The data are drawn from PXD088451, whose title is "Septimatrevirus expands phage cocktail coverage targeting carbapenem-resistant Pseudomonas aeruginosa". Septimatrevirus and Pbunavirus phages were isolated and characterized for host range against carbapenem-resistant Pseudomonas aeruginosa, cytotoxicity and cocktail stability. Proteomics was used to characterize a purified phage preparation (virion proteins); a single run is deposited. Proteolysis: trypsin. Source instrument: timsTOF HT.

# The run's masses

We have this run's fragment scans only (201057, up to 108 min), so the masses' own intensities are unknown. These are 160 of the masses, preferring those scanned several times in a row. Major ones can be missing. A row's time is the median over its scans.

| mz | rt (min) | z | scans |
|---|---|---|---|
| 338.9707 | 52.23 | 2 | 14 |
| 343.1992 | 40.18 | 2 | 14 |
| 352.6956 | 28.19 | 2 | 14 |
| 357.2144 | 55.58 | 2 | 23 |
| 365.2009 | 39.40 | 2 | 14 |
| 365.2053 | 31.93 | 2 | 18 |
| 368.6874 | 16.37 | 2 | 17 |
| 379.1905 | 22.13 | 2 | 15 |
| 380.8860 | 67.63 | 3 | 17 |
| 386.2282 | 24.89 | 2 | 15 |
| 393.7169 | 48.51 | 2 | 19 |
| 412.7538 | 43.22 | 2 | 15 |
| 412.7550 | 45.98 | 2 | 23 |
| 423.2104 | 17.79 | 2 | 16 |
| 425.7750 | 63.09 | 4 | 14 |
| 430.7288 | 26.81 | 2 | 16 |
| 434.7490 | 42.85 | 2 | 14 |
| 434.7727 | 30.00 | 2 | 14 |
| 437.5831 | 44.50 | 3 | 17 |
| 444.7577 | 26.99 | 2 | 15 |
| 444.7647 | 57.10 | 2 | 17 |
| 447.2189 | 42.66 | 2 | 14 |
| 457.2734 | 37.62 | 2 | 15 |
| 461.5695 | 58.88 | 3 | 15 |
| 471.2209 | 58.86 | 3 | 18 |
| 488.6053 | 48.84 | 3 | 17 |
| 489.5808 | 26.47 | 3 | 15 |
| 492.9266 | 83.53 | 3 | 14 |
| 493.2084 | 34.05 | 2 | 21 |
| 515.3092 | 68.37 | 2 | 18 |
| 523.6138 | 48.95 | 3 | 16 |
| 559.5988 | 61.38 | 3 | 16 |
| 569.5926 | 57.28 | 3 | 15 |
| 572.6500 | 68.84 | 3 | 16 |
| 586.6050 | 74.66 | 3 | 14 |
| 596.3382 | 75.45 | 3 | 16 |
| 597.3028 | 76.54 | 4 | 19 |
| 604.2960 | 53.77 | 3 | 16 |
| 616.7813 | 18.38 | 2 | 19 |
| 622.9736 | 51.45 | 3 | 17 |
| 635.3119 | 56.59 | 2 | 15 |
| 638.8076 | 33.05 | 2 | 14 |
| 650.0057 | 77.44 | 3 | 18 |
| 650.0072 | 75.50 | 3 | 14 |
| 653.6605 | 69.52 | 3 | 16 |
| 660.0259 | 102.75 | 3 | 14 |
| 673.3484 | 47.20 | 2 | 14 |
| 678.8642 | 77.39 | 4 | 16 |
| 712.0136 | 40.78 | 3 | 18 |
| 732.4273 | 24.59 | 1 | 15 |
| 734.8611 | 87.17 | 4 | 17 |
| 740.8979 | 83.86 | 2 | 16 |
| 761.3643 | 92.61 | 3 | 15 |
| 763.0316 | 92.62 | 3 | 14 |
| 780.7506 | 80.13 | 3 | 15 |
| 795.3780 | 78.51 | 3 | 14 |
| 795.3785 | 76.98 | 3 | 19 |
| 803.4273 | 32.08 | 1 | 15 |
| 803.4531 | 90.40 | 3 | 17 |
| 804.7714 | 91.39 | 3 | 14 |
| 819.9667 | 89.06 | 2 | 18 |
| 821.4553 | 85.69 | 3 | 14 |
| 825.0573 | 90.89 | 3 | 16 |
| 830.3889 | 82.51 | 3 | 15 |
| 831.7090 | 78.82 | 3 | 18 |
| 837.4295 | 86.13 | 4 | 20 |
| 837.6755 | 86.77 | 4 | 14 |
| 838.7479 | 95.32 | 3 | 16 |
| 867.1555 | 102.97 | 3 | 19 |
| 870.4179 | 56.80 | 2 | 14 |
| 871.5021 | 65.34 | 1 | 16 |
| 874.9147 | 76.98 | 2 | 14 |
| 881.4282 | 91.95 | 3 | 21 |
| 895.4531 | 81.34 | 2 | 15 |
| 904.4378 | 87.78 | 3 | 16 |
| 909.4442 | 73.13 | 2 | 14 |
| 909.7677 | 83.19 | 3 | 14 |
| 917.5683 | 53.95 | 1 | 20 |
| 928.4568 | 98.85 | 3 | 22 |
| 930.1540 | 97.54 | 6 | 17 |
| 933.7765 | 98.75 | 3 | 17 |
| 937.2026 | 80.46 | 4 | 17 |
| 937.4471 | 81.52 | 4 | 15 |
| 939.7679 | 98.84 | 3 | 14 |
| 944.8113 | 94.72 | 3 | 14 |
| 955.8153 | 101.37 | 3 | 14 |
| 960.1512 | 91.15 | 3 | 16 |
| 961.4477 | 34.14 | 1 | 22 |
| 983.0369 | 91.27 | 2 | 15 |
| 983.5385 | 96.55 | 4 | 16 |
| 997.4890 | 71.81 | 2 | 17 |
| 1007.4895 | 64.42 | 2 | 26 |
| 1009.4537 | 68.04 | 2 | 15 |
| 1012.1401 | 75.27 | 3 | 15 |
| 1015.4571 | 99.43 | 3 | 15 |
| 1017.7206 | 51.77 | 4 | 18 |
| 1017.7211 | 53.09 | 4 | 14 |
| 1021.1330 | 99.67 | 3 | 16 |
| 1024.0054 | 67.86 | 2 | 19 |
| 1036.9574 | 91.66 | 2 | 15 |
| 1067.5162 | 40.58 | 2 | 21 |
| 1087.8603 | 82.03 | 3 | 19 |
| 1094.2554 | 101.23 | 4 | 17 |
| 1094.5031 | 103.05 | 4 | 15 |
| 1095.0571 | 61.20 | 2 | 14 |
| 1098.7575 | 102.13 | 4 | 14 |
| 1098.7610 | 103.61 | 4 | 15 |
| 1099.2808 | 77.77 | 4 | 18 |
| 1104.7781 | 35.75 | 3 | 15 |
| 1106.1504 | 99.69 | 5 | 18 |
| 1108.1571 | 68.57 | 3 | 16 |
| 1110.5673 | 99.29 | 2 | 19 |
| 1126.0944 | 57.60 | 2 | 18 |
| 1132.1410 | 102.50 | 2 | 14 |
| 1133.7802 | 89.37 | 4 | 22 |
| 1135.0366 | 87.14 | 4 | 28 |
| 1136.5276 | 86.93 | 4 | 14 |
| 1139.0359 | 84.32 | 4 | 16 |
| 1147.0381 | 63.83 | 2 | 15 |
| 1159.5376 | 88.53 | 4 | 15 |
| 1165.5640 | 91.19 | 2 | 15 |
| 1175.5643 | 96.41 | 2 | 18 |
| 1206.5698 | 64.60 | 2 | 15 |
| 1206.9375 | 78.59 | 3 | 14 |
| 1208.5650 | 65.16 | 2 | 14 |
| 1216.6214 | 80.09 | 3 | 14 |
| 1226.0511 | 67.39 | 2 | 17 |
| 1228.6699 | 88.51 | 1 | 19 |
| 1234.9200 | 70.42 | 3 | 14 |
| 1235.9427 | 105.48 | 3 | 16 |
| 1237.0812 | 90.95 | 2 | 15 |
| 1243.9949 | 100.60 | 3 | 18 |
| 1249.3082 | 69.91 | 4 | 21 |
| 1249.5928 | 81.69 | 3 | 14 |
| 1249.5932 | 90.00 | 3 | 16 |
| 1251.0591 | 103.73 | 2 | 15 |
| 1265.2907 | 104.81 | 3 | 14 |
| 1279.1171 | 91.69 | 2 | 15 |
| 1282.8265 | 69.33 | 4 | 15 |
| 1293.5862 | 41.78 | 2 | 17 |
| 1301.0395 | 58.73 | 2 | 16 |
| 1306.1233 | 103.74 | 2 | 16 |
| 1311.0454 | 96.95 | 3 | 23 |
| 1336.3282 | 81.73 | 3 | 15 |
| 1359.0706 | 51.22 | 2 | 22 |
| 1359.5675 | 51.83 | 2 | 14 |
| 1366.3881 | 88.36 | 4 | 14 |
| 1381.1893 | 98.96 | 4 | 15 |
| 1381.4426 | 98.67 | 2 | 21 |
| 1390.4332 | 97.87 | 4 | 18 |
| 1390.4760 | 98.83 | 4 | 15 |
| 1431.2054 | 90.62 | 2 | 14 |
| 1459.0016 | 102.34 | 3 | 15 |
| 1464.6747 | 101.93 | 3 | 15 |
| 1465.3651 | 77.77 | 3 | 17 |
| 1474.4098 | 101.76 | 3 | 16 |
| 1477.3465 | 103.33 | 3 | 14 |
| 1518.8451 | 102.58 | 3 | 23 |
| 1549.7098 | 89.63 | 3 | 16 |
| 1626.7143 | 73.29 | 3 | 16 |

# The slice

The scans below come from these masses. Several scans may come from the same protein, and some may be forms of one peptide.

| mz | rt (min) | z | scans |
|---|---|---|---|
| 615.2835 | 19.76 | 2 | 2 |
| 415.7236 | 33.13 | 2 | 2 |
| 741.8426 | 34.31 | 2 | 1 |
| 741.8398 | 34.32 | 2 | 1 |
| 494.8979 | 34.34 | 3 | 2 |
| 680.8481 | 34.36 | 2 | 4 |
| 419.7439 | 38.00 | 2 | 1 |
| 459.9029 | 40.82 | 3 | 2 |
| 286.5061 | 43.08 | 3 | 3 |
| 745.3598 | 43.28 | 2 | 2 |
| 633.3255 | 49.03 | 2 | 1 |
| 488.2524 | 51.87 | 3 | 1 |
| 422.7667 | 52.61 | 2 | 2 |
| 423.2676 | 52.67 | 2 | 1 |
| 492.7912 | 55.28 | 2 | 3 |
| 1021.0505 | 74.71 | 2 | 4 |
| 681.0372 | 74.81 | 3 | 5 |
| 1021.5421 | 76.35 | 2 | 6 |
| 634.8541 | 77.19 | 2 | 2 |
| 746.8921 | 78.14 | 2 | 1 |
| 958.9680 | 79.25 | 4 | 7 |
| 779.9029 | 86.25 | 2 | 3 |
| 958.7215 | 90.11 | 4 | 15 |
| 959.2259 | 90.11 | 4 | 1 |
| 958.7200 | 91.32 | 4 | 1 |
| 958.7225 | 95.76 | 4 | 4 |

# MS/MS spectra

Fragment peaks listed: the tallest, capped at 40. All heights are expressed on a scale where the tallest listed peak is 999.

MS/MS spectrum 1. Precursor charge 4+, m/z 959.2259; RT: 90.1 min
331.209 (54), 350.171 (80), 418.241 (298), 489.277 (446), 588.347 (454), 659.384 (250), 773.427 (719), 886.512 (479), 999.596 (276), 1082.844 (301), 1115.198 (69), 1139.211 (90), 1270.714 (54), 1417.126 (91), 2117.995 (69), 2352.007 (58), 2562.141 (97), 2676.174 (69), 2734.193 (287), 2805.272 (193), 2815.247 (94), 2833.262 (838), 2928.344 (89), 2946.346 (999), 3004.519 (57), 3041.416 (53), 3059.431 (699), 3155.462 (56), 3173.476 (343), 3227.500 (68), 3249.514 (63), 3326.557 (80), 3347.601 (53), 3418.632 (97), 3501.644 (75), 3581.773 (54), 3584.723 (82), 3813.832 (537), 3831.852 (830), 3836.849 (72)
Sequence: none found

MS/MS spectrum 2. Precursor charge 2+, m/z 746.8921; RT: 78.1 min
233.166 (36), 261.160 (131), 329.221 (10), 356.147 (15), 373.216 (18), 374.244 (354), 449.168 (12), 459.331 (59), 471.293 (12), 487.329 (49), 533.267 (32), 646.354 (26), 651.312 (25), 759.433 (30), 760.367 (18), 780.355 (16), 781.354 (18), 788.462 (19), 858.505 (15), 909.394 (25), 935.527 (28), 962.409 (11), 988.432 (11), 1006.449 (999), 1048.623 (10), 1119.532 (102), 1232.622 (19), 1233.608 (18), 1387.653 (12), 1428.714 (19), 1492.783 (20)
Sequence: LFLIPEEYDTPR
P(correct): 99%
Lower-ranked matches: none
Assignments: 233.166 [a(2)] | 261.160 [b(2)] | 356.147 [int. PEE] | 373.216 [y(3)] | 374.244 [b(3)] | 459.331 [a(4)] | 487.329 [b(4)] | 651.312 [y(5)] | 780.355 [y(6)] | 909.394 [y(7)] | 988.432 [y(8)-H2O] | 1006.449 [y(8)] | 1119.532 [y(9)] | 1232.622 [y(10)]
Likely co-fragmented peptide: DWEGM[+15.9949]VLLSSSPR, 2+, precursor 746.86. Ions: 533.267 [y(5)] | 646.354 [y(6)] | 759.433 [y(7)] | 858.505 [y(8)]

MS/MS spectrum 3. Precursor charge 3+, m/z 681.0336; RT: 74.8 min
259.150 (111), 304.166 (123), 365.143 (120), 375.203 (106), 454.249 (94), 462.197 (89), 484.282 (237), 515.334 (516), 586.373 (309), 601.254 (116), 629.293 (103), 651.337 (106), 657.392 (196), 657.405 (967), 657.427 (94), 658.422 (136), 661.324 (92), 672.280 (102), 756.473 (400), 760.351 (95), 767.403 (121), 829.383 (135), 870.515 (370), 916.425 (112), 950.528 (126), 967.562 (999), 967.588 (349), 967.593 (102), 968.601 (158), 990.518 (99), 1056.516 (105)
Sequence: GVFANEAGLGSAPNVAAVAAVR
P(correct): 90%
Lower-ranked matches: none
Assignments: 304.166 [b(3)] | 375.203 [b(4)] | 462.197 [int. FANE] | 515.334 [y(5)] | 586.373 [y(6)] | 657.405 [y(7)] | 756.473 [y(8)] | 870.515 [y(9)] | 967.562 [y(10)] | 1056.516 [b(12)-H2O]

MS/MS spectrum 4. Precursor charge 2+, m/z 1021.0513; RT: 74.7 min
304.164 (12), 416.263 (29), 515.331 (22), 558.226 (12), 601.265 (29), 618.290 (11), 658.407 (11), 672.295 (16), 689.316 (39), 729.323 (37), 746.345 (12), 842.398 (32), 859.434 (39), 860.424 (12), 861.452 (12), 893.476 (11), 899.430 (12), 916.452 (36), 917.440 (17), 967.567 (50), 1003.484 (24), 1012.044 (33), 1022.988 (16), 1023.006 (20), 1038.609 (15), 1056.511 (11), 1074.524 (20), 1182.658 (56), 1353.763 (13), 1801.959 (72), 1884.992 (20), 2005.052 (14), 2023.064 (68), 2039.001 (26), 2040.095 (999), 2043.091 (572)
The same neutral mass as scan 3, at another charge and at about the same time. Shared peaks include scan 3's b(3), y(5) and y(10).
Sequence: GVFANEAGLGSAPNVAAVAAVR
P(correct): 99%
Lower-ranked matches: none
Assignments: 304.164 [b(3)] | 416.263 [y(4)] | 515.331 [y(5)] | 601.265 [b(6)-NH3] | 618.290 [b(6)] | 672.295 [b(7)-NH3] | 689.316 [b(7)] | 729.323 [b(8)-NH3] | 746.345 [b(8)] | 842.398 [b(9)-NH3] | 859.434 [b(9)] | 899.430 [b(10)-NH3] | 916.452 [b(10)] | 967.567 [y(10)] | 1003.484 [b(11)] | 1012.044 [precursor-H2O²⁺] | 1038.609 [y(11)] | 1056.511 [b(12)-H2O] | 1074.524 [b(12)] | 1182.658 [y(13)] | 1884.992 [y(20)]

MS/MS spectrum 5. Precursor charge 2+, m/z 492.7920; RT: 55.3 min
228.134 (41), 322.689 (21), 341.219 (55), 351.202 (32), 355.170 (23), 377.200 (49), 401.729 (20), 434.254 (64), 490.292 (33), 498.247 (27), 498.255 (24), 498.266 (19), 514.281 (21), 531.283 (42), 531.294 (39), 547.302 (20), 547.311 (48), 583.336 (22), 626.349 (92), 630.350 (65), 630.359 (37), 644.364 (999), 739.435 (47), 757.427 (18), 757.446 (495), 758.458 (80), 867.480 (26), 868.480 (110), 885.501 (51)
Sequence: VQLPGLTEK
P(correct): 99%
Lower-ranked matches: none
Assignments: 228.134 [b(2)] | 322.689 [y(6)²⁺] | 341.219 [b(3)] | 377.200 [y(3)] | 434.254 [y(8)-H2O²⁺] | 490.292 [y(4)] | 498.255 [int. PGLTE] | 547.311 [y(5)] | 626.349 [y(6)-H2O] | 644.364 [y(6)] | 739.435 [y(7)-H2O] | 757.446 [y(7)] | 867.480 [y(8)-H2O] | 868.480 [y(8)-NH3] | 885.501 [y(8)]

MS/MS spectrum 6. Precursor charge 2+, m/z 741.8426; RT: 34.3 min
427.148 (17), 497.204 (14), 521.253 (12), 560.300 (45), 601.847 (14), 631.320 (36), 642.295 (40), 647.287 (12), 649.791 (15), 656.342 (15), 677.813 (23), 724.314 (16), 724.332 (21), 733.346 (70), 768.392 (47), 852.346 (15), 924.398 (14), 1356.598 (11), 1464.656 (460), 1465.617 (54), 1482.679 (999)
Sequence: QAEDAAEHAAWQR
P(correct): 90%
Lower-ranked matches: none
Assignments: 427.148 [b(4)-NH3] | 497.204 [b(5)-H2O] | 560.300 [y(4)] | 631.320 [y(5)] | 642.295 [y(11)²⁺] | 677.813 [y(12)²⁺] | 768.392 [y(6)] | 852.346 [b(8)] | 1482.679 [precursor]

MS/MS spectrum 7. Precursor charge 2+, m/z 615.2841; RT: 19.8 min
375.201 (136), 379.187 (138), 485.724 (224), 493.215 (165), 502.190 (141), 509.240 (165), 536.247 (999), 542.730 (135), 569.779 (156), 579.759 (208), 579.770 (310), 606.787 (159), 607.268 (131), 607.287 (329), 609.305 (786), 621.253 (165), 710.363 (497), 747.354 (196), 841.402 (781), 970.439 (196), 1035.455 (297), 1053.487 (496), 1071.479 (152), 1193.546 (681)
Sequence: ASTEMTPHGGNK
P(correct): 99%
Lower-ranked matches: none
Assignments: 375.201 [y(4)] | 485.724 [y(9)²⁺] | 502.190 [b(5)-H2O] | 536.247 [y(10)²⁺] | 579.759 [y(11)²⁺] | 609.305 [y(6)] | 621.253 [b(6)] | 710.363 [y(7)] | 841.402 [y(8)] | 970.439 [y(9)] | 1053.487 [y(10)-H2O] | 1071.479 [y(10)]

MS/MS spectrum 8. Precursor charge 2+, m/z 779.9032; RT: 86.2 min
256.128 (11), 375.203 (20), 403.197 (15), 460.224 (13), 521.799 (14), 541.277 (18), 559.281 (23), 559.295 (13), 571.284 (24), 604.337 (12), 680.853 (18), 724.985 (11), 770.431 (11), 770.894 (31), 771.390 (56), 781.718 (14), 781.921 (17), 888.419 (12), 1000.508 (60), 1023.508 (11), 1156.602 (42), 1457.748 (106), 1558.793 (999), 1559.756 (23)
Sequence: TPGFGVLDLSAYYR
P(correct): 90%
Lower-ranked matches: none
Assignments: 256.128 [b(3)] | 375.203 [a(4)] | 403.197 [b(4)] | 460.224 [b(5)] | 541.277 [b(6)-H2O] | 559.281 [b(6)] | 680.853 [y(12)²⁺] | 770.894 [precursor-H2O²⁺] | 771.390 [precursor-NH3²⁺] | 1000.508 [y(8)] | 1156.602 [y(10)] | 1457.748 [y(13)] | 1558.793 [precursor]

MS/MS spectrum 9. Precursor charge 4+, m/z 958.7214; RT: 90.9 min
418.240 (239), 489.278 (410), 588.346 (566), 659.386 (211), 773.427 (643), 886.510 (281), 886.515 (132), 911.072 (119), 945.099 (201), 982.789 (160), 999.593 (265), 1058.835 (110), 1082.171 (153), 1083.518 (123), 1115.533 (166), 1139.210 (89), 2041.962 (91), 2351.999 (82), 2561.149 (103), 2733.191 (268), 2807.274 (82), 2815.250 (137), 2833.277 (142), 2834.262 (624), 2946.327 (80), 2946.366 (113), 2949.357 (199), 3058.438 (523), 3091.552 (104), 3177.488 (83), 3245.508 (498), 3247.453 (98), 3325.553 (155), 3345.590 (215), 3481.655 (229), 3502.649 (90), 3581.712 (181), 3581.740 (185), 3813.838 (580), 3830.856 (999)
Sequence: EGSC[+57.0215]DKAFAPM[+15.9949]STFKLPLAIMGYDADILLDATTPR
P(correct): 25%
Lower-ranked matches: EGSC[+57.0215]DKAFAPMSTFKLPLAIM[+15.9949]GYDADILLDATTPR (20%); PPLRDQSQGVGGSSASFGEGELALAERNPM[+15.9949]DVAALFAA (15%)
Assignments for the first candidate: 773.427 [y(7)] | 886.510 [y(8)] | 945.099 [b(26)³⁺] | 982.789 [b(27)³⁺] | 999.593 [y(9)] | 2815.250 [b(26)-H2O] | 2833.277 [b(26)] | 2946.366 [b(27)]

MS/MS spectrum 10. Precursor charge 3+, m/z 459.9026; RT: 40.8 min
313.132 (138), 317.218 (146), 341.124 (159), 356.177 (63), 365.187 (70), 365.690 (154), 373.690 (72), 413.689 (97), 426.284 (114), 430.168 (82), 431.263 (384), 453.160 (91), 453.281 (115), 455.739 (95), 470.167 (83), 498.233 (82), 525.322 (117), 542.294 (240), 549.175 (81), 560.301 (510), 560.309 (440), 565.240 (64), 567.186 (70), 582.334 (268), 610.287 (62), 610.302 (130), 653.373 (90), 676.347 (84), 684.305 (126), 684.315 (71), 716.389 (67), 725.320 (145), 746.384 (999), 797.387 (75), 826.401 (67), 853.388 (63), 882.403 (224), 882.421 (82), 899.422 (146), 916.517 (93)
Sequence: TRPVAGADYWNK
P(correct): 70%
Lower-ranked matches: none
Assignments: 525.322 [b(5)] | 582.334 [b(6)] | 610.302 [y(4)] | 653.373 [b(7)] | 725.320 [y(5)] | 853.388 [y(7)]

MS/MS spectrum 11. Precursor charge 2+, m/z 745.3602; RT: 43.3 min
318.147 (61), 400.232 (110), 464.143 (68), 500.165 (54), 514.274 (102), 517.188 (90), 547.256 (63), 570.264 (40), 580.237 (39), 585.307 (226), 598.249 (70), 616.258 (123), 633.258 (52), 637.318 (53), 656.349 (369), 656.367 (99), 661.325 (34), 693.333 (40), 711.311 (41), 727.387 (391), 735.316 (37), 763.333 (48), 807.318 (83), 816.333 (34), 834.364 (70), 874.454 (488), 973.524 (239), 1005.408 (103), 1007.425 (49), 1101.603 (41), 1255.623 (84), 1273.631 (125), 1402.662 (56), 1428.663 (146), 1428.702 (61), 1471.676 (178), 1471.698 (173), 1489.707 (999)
Sequence: SEN[+0.9840]GQVFAAANPQR
P(correct): 95%
Lower-ranked matches: none
Assignments: 400.232 [y(3)] | 500.165 [b(5)-NH3] | 514.274 [y(4)] | 517.188 [b(5)] | 585.307 [y(5)] | 598.249 [b(6)-H2O] | 616.258 [b(6)] | 637.318 [y(12)²⁺] | 656.349 [y(6)] | 693.333 [y(13)-NH3²⁺] | 727.387 [y(7)] | 763.333 [b(7)] | 834.364 [b(8)] | 874.454 [y(8)] | 973.524 [y(9)] | 1273.631 [y(12)] | 1402.662 [y(13)] | 1489.707 [precursor]

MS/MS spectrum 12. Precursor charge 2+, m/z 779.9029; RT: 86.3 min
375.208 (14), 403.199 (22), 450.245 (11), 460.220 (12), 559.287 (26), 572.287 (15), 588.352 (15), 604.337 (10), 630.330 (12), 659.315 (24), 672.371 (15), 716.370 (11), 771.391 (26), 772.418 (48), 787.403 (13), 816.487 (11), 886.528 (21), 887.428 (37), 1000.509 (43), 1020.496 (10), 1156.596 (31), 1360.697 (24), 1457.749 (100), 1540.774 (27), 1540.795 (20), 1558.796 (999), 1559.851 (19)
The same precursor as scan 8 and at about the same time. Shared peaks include scan 8's b(4), b(5), b(6), y(8), y(10) and y(13).
Sequence: TPGFGVLDLSAYYR
P(correct): 99%
Lower-ranked matches: none
Assignments: 403.199 [b(4)] | 460.220 [b(5)] | 559.287 [b(6)] | 572.287 [y(4)] | 659.315 [y(5)] | 672.371 [b(7)] | 771.391 [precursor-NH3²⁺] | 787.403 [b(8)] | 887.428 [y(7)] | 1000.509 [y(8)] | 1156.596 [y(10)] | 1360.697 [y(12)] | 1457.749 [y(13)] | 1558.796 [precursor]

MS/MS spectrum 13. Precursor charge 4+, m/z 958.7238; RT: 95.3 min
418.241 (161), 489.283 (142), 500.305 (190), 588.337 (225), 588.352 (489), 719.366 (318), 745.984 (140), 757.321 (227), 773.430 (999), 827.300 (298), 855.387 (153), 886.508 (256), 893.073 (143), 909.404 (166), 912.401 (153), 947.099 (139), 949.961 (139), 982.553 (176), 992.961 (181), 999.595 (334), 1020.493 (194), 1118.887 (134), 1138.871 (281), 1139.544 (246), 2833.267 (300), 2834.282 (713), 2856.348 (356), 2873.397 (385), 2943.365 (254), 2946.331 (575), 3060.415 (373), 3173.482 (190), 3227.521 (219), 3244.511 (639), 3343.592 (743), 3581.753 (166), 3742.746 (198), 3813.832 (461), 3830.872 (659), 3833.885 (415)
Sequence: EGSC[+57.0215]DKAFAPM[+15.9949]STFKLPLAIMGYDADILLDATTPR
P(correct): 30%
Lower-ranked matches: EGSC[+57.0215]DKAFAPMSTFKLPLAIM[+15.9949]GYDADILLDATTPR (25%)
The site of the modification is ambiguous.
Assignments for the first candidate: 500.305 [y(9)²⁺] | 773.430 [y(7)] | 886.508 [y(8)] | 982.553 [y(9)-NH3] | 999.595 [y(9)] | 1020.493 [b(28)³⁺] | 2833.267 [b(26)] | 2834.282 [b(26) 13C] | 2946.331 [b(27)]

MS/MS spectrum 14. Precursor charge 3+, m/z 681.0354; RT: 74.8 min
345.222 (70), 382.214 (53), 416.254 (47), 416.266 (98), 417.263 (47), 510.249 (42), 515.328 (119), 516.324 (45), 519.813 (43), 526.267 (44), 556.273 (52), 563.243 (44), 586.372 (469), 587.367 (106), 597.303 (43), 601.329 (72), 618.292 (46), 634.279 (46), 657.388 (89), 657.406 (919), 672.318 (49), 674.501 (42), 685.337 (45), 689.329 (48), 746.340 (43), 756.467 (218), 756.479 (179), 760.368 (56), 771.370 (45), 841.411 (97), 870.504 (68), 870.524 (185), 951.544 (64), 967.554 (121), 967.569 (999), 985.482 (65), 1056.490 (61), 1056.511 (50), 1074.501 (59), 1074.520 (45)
Same neutral mass as scan 4, at another charge and at about the same time. Recurring here: that scan's b(6), b(7), b(8), b(12), y(4), y(5) and y(10).
Sequence: GVFANEAGLGSAPNVAAVAAVR
P(correct): 99%
Lower-ranked matches: none
Assignments: 345.222 [y(3)] | 416.266 [y(4)] | 515.328 [y(5)] | 519.813 [y(11)²⁺] | 586.372 [y(6)] | 618.292 [b(6)] | 657.406 [y(7)] | 689.329 [b(7)] | 746.340 [b(8)] | 756.467 [y(8)] | 841.411 [b(9)-H2O] | 870.524 [y(9)] | 967.569 [y(10)] | 985.482 [b(11)-H2O] | 1056.511 [b(12)-H2O] | 1074.520 [b(12)]

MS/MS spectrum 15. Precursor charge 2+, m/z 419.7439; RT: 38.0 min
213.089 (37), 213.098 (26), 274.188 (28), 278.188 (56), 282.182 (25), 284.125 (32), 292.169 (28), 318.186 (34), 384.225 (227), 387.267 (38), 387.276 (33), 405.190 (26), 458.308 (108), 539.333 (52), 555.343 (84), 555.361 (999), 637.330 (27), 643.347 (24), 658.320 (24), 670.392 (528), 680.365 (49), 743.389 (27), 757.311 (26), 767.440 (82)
Sequence: APDPALVR
P(correct): 99%
Lower-ranked matches: none
Assignments: 213.089 [int. PD] | 274.188 [y(2)] | 278.188 [y(5)²⁺] | 282.182 [int. PAL] | 284.125 [b(3)] | 384.225 [y(7)²⁺] | 387.276 [y(3)] | 458.308 [y(4)] | 555.361 [y(5)] | 670.392 [y(6)] | 767.440 [y(7)]

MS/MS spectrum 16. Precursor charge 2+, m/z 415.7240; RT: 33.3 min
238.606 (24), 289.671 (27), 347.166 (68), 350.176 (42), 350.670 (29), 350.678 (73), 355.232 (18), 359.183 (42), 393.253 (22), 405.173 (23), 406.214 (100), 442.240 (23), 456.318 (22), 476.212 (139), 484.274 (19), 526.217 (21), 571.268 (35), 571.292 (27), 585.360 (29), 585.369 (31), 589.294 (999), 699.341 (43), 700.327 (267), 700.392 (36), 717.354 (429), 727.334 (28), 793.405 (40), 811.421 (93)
Sequence: IQLEDGR
P(correct): 75%
Lower-ranked matches: none
Assignments: 238.606 [y(4)²⁺] | 347.166 [y(3)] | 350.176 [y(6)-H2O²⁺] | 350.670 [y(6)-NH3²⁺] | 355.232 [b(3)] | 359.183 [y(6)²⁺] | 476.212 [y(4)] | 484.274 [b(4)] | 571.292 [y(5)-H2O] | 589.294 [y(5)] | 699.341 [y(6)-H2O] | 700.327 [y(6)-NH3] | 717.354 [y(6)]

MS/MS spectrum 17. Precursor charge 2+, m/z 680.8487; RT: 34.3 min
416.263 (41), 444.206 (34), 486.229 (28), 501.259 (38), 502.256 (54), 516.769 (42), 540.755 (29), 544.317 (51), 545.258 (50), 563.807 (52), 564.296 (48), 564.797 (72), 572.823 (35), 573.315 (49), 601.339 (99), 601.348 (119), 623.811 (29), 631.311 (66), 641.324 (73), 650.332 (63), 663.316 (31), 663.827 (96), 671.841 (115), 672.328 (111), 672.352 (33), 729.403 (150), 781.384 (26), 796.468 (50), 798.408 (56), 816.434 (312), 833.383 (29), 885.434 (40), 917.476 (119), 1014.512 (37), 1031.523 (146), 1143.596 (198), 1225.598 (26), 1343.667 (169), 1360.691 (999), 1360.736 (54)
Sequence: TDLNTSQGQQLR
P(correct): 99%
Lower-ranked matches: none
Assignments: 416.263 [y(3)] | 444.206 [b(4)] | 544.317 [y(4)] | 545.258 [b(5)] | 563.807 [y(10)-H2O²⁺] | 564.296 [y(10)-NH3²⁺] | 601.339 [y(5)] | 671.841 [precursor-H2O²⁺] | 672.328 [precursor-NH3²⁺] | 729.403 [y(6)] | 798.408 [y(7)-H2O] | 816.434 [y(7)] | 917.476 [y(8)] | 1014.512 [y(9)-NH3] | 1031.523 [y(9)] | 1360.691 [precursor]

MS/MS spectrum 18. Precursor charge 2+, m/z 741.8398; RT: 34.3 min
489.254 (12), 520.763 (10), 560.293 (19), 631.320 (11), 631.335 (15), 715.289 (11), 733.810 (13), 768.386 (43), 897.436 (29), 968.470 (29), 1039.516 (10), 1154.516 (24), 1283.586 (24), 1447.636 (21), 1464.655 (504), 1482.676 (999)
Same precursor as scan 6 and at about the same time. Shared peaks include scan 6's y(4), y(5) and y(6).
Sequence: QAEDAAEHAAWQR
P(correct): 90%
Lower-ranked matches: none
Assignments: 489.254 [y(3)] | 560.293 [y(4)] | 631.335 [y(5)] | 715.289 [b(7)] | 768.386 [y(6)] | 897.436 [y(7)] | 968.470 [y(8)] | 1039.516 [y(9)] | 1154.516 [y(10)] | 1283.586 [y(11)] | 1482.676 [precursor]

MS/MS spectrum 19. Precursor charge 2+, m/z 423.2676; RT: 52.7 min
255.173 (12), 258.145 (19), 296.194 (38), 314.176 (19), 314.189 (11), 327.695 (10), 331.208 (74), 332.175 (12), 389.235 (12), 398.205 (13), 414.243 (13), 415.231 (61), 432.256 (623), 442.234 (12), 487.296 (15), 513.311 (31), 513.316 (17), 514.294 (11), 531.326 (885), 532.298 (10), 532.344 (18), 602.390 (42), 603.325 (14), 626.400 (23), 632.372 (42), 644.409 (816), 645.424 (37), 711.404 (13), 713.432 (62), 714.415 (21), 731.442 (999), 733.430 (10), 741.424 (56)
Sequence: LSLVTGVR isolated at M+1
P(correct): 99%
Lower-ranked matches: none
Assignments: 258.145 [int. VTG] | 296.194 [b(3)-H2O] | 331.208 [y(3)] | 414.243 [y(4)-H2O] | 415.231 [y(4)-NH3] | 432.256 [y(4)] | 513.316 [y(5)-H2O] | 514.294 [y(5)-NH3] | 531.326 [y(5)] | 626.400 [y(6)-H2O] | 644.409 [y(6)] | 713.432 [y(7)-H2O] | 714.415 [y(7)-NH3] | 731.442 [y(7)]

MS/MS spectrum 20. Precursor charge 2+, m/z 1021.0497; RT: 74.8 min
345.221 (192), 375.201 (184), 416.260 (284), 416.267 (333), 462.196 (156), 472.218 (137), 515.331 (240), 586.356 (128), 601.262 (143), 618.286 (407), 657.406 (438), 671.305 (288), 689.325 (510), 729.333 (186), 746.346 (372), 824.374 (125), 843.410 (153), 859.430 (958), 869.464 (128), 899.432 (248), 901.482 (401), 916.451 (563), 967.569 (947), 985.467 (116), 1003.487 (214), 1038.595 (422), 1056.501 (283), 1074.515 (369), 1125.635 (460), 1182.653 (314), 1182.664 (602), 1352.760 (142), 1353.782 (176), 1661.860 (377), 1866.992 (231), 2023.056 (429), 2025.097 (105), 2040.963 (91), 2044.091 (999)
The same neutral mass as scan 14, in a different charge state and at about the same time. Shared peaks include scan 14's b(7), b(8), b(12), y(3), y(4), y(5), y(7) and y(10).
Sequence: GVFANEAGLGSAPNVAAVAAVR
P(correct): 99%
Lower-ranked matches: none
Assignments: 345.221 [y(3)] | 375.201 [b(4)] | 416.260 [y(4)] | 462.196 [int. FANE] | 472.218 [b(5)-NH3] | 515.331 [y(5)] | 601.262 [b(6)-NH3] | 618.286 [b(6)] | 657.406 [y(7)] | 671.305 [b(7)-H2O] | 689.325 [b(7)] | 746.346 [b(8)] | 859.430 [b(9)] | 869.464 [y(19)²⁺] | 899.432 [b(10)-NH3] | 916.451 [b(10)] | 967.569 [y(10)] | 985.467 [b(11)-H2O] | 1003.487 [b(11)] | 1038.595 [y(11)] | 1056.501 [b(12)-H2O] | 1074.515 [b(12)] | 1125.635 [y(12)] | 1182.664 [y(13)] | 1352.760 [y(15)] | 1866.992 [b(21)]

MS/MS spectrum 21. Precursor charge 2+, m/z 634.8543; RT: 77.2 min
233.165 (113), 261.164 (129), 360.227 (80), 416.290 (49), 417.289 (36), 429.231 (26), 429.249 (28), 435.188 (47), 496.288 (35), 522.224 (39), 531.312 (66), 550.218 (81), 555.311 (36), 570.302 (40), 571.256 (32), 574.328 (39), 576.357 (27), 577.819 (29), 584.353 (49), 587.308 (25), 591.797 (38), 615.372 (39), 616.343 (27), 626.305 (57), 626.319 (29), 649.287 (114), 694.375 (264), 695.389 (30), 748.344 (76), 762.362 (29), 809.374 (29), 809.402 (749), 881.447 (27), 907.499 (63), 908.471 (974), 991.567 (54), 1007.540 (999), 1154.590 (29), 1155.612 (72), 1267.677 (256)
Sequence: LFVVDYDGVLK isolated at M+1
P(correct): 99%
Lower-ranked matches: none
Assignments: 233.165 [a(2)] | 261.164 [b(2)] | 360.227 [b(3)] | 416.290 [y(4)] | 435.188 [int. YDGV] | 531.312 [y(5)] | 574.328 [b(5)] | 694.375 [y(6)] | 809.402 [y(7)] | 908.471 [y(8)] | 1007.540 [y(9)] | 1154.590 [y(10)]

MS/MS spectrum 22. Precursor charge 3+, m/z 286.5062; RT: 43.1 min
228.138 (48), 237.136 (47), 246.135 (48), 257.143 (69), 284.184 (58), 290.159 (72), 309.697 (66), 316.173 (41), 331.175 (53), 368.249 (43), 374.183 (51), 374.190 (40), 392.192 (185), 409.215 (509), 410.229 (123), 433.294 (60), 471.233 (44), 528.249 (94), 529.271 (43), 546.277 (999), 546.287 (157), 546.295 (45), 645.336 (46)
Sequence: LVVHFSR
P(correct): 90%
Lower-ranked matches: none
Assignments: 237.136 [int. VH] | 392.192 [y(3)-NH3] | 409.215 [y(3)] | 471.233 [int. VHFS] | 546.277 [y(4)] | 645.336 [y(5)]

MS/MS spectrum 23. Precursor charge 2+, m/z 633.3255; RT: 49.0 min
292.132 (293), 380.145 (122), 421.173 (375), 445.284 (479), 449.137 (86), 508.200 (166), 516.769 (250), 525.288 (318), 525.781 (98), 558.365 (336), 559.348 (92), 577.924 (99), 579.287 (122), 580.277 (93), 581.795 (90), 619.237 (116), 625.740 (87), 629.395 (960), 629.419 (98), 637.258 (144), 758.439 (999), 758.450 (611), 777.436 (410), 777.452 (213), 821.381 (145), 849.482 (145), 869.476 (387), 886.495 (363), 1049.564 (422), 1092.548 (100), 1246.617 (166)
Sequence: SEYQEALAQVK
P(correct): 99%
Lower-ranked matches: none
Assignments: 292.132 [int. YQ] | 380.145 [b(3)] | 421.173 [int. EYQ] | 445.284 [y(4)] | 508.200 [b(4)] | 516.769 [y(9)-NH3²⁺] | 525.288 [y(9)²⁺] | 558.365 [y(5)] | 619.237 [b(5)-H2O] | 629.395 [y(6)] | 637.258 [b(5)] | 758.439 [y(7)] | 821.381 [b(7)] | 869.476 [y(8)-NH3] | 886.495 [y(8)] | 1049.564 [y(9)]

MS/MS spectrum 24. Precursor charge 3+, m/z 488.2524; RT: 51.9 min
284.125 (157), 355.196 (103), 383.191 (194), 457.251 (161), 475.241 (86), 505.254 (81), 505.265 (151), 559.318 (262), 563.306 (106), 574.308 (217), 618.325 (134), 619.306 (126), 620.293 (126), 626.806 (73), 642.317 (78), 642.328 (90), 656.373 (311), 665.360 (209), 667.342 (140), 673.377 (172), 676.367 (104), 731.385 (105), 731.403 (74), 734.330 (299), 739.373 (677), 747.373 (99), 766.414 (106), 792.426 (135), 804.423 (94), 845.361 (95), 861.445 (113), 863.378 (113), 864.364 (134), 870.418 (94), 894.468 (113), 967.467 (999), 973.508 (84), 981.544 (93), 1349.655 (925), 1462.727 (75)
Sequence: IPDAVPMPHN[+0.9840]GSVK
P(correct): 90%
Lower-ranked matches: none
Assignments: 284.125 [int. PDA] | 383.191 [int. PDAV] | 475.241 [y(9)-H2O²⁺] | 505.265 [y(5)] | 626.806 [y(12)²⁺] | 642.317 [y(6)] | 739.373 [y(7)] | 870.418 [y(8)] | 967.467 [y(9)] | 1349.655 [y(13)]

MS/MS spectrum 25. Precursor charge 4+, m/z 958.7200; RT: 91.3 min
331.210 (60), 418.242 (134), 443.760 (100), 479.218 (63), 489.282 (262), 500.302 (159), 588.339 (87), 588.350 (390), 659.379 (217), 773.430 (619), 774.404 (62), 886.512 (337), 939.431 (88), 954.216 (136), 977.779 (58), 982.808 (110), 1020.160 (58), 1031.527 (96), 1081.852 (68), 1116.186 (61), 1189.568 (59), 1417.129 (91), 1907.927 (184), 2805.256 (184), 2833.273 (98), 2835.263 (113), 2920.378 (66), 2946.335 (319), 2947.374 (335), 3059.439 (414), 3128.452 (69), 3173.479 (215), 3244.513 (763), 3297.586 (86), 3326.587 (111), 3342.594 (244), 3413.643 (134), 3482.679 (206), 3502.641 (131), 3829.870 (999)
Sequence: EGSC[+57.0215]DKAFAPMSTFKLPLAIM[+15.9949]GYDADILLDATTPR
P(correct): 50%
Lower-ranked matches: EGSC[+57.0215]DKAFAPM[+15.9949]STFKLPLAIMGYDADILLDATTPR (10%)
The site of the modification is ambiguous.
Assignments for the first candidate: 443.760 [y(8)²⁺] | 500.302 [y(9)²⁺] | 773.430 [y(7)] | 886.512 [y(8)] | 954.216 [precursor-H2O⁴⁺] | 982.808 [b(27)³⁺] | 1031.527 [y(19)²⁺] | 1417.129 [b(26)²⁺] | 2833.273 [b(26)] | 2946.335 [b(27)] | 3059.439 [b(28)]

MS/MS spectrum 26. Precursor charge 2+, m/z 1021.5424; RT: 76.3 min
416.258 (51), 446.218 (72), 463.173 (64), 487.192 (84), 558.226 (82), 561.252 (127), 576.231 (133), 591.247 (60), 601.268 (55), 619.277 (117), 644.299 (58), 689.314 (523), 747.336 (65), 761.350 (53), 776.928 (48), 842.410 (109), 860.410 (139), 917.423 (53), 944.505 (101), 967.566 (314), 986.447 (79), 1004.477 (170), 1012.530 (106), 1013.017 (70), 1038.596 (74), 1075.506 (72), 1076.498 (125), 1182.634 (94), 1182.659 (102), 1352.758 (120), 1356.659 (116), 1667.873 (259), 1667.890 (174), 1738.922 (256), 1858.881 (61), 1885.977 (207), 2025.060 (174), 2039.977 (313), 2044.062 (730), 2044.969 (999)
Relative to scan 4, this peptide measures about 0.98 Da heavier. The peaks in common include scan 4's y(4), y(10), y(11) and y(13). Moved by the same mass: that scan's b(6) to 619.277, b(8) to 747.336, b(9) to 860.410, b(10) to 917.423, b(11) to 1004.477.
Sequence: GVFAN[+0.9840]EAGLGSAPNVAAVAAVR
P(correct): 98%
Lower-ranked matches: none
Assignments: 416.258 [y(4)] | 601.268 [b(6)-H2O] | 619.277 [b(6)] | 747.336 [b(8)] | 776.928 [y(17)²⁺] | 842.410 [b(9)-H2O] | 860.410 [b(9)] | 917.423 [b(10)] | 967.566 [y(10)] | 986.447 [b(11)-H2O] | 1004.477 [b(11)] | 1012.530 [precursor-H2O²⁺] | 1013.017 [precursor-NH3²⁺] | 1038.596 [y(11)] | 1075.506 [b(12)] | 1182.659 [y(13)] | 1352.758 [y(15)] | 1667.873 [y(18)] | 1738.922 [y(19)] | 1885.977 [y(20)]

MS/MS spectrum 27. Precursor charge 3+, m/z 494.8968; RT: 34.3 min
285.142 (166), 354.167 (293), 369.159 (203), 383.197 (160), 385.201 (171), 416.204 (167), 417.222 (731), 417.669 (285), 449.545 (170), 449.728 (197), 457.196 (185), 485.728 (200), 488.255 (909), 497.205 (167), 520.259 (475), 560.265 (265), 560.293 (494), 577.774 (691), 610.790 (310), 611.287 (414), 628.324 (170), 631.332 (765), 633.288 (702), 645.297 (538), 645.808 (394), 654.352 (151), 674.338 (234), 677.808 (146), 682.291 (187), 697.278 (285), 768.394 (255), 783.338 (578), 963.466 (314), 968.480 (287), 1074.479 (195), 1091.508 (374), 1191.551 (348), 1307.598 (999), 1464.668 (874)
The same neutral mass as scan 6, at another charge and at about the same time. Recurring here: that scan's y(4), y(5), y(6) and y(12)²⁺.
Sequence: QAEDAAEHAAWQR
P(correct): 99%
Lower-ranked matches: none
Assignments: 417.669 [b(8)-H2O²⁺] | 497.205 [b(5)-H2O] | 520.259 [y(9)²⁺] | 560.293 [y(4)] | 577.774 [y(10)²⁺] | 631.332 [y(5)] | 633.288 [y(11)-H2O²⁺] | 677.808 [y(12)²⁺] | 697.278 [b(7)-H2O] | 768.394 [y(6)] | 968.480 [y(8)]

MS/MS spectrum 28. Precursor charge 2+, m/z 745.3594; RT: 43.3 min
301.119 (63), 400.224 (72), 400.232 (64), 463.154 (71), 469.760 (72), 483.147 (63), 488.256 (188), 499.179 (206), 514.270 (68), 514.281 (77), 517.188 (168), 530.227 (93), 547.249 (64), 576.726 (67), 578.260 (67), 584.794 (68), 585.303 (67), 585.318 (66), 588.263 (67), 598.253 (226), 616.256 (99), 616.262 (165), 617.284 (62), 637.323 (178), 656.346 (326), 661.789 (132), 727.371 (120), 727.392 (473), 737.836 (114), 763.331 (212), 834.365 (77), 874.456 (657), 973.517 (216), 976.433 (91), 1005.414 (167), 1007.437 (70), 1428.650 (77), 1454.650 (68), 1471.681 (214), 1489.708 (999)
Same precursor as scan 11 and at about the same time. Recurring here: that scan's y(3), y(4), y(5), y(6), y(7), y(8), y(9) and y(12)²⁺.
Sequence: SEN[+0.9840]GQVFAAANPQR
P(correct): 90%
Lower-ranked matches: SENGQ[+0.9840]VFAAANPQR (5%)
The site of the modification is ambiguous.
Assignments for the first candidate: 400.232 [y(3)] | 499.179 [b(5)-H2O] | 514.270 [y(4)] | 517.188 [b(5)] | 585.303 [y(5)] | 588.263 [a(6)] | 598.253 [b(6)-H2O] | 616.256 [b(6)] | 637.323 [y(12)²⁺] | 656.346 [y(6)] | 727.392 [y(7)] | 763.331 [b(7)] | 834.365 [b(8)] | 874.456 [y(8)] | 973.517 [y(9)] | 976.433 [b(10)] | 1489.708 [precursor]

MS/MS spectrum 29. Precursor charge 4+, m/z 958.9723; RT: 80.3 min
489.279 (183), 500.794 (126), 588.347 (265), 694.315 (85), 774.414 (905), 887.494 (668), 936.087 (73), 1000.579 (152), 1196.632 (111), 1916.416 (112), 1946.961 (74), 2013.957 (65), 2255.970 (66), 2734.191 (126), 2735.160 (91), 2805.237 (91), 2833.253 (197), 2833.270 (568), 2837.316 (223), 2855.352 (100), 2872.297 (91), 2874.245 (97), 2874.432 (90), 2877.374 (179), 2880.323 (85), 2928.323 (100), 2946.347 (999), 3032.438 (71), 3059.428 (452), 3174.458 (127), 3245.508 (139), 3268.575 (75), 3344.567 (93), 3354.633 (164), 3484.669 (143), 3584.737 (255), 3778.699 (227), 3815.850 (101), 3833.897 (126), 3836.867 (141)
Sequence: EGSC[+57.0215]DKAFAPM[+15.9949]STFKLPLAIMGYDADILLDATTPR[+0.9840]
P(correct): 20%
Lower-ranked matches: EGSC[+57.0215]DKAFAPMSTFKLPLAIM[+15.9949]GYDADILLDATTPR[+0.9840] (15%)
The site of the modification is ambiguous.
Assignments for the first candidate: 500.794 [y(9)²⁺] | 774.414 [y(7)] | 887.494 [y(8)] | 1000.579 [y(9)] | 2833.270 [b(26)] | 2928.323 [b(27)-H2O] | 2946.347 [b(27)] | 3059.428 [b(28)]

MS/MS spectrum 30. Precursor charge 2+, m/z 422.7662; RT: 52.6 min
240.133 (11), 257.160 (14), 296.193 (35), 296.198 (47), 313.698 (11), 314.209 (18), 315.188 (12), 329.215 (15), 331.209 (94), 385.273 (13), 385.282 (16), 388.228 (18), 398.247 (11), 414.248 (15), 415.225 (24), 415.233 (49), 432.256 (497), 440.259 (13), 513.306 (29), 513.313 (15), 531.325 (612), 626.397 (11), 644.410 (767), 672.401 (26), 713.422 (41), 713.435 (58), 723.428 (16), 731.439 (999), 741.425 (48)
Sequence: LSLVTGVR
P(correct): 98%
Lower-ranked matches: none
Assignments: 257.160 [y(2)-NH3] | 296.198 [b(3)-H2O] | 314.209 [b(3)] | 331.209 [y(3)] | 414.248 [y(4)-H2O] | 415.233 [y(4)-NH3] | 432.256 [y(4)] | 513.313 [y(5)-H2O] | 531.325 [y(5)] | 626.397 [y(6)-H2O] | 644.410 [y(6)] | 713.435 [y(7)-H2O] | 731.439 [y(7)]

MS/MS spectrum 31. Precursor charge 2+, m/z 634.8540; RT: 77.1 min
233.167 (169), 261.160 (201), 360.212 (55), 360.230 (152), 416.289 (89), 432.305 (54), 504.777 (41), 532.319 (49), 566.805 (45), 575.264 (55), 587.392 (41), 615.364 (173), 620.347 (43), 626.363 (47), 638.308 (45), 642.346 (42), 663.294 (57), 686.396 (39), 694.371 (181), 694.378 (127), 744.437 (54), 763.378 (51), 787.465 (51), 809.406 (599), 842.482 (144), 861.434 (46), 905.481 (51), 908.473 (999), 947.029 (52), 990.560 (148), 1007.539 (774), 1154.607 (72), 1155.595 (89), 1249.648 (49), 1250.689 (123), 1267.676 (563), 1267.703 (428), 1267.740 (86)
Sequence: LFVVDYDGVLK isolated at M+1
P(correct): 99%
Lower-ranked matches: none
Assignments: 233.167 [a(2)] | 261.160 [b(2)] | 360.230 [b(3)] | 416.289 [y(4)] | 694.378 [y(6)] | 809.406 [y(7)] | 908.473 [y(8)] | 1007.539 [y(9)] | 1154.607 [y(10)] | 1267.703 [precursor]

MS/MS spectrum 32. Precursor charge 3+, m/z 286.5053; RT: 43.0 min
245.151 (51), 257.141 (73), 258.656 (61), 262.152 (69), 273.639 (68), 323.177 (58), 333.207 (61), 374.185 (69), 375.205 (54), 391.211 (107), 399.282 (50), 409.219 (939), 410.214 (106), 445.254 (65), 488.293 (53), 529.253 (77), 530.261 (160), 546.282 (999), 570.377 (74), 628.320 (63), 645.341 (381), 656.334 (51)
Same precursor as scan 22 and at about the same time. Recurring here: scan 22's y(3), y(4) and y(5).
Sequence: LVVHFSR
P(correct): 99%
Lower-ranked matches: none
Assignments: 262.152 [y(2)] | 273.639 [y(4)²⁺] | 323.177 [y(5)²⁺] | 391.211 [y(3)-H2O] | 409.219 [y(3)] | 529.253 [y(4)-NH3] | 546.282 [y(4)] | 628.320 [y(5)-NH3] | 645.341 [y(5)]

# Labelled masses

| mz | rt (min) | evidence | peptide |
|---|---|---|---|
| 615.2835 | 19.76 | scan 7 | ASTEMTPHGGNK |
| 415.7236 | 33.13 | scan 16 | IQLEDGR (uncertain) |
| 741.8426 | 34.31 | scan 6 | QAEDAAEHAAWQR |
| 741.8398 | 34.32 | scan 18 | QAEDAAEHAAWQR |
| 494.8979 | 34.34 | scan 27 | QAEDAAEHAAWQR |
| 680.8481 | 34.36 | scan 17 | TDLNTSQGQQLR |
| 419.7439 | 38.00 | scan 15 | APDPALVR |
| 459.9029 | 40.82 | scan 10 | TRPVAGADYWNK (uncertain) |
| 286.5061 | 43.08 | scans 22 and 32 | LVVHFSR |
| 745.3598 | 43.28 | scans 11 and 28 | SEN[+0.9840]GQVFAAANPQR |
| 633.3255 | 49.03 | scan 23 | SEYQEALAQVK |
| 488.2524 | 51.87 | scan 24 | IPDAVPMPHN[+0.9840]GSVK |
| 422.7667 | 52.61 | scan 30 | LSLVTGVR |
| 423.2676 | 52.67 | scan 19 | LSLVTGVR isolated at M+1 |
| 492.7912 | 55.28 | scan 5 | VQLPGLTEK |
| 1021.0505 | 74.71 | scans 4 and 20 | GVFANEAGLGSAPNVAAVAAVR |
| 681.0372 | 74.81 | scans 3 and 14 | GVFANEAGLGSAPNVAAVAAVR |
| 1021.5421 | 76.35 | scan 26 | GVFAN[+0.9840]EAGLGSAPNVAAVAAVR |
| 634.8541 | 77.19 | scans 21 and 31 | LFVVDYDGVLK isolated at M+1 |
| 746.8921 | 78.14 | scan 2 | LFLIPEEYDTPR |
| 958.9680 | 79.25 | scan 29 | EGSC[+57.0215]DKAFAPM[+15.9949]STFKLPLAIMGYDADILLDATTPR[+0.9840] (only a guess) |
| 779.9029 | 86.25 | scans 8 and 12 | TPGFGVLDLSAYYR |
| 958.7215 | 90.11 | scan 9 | EGSC[+57.0215]DKAFAPM[+15.9949]STFKLPLAIMGYDADILLDATTPR (only a guess) |
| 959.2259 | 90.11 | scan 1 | no label |
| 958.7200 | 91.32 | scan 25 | EGSC[+57.0215]DKAFAPMSTFKLPLAIM[+15.9949]GYDADILLDATTPR (only a guess) |
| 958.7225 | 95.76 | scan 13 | EGSC[+57.0215]DKAFAPM[+15.9949]STFKLPLAIMGYDADILLDATTPR (only a guess) |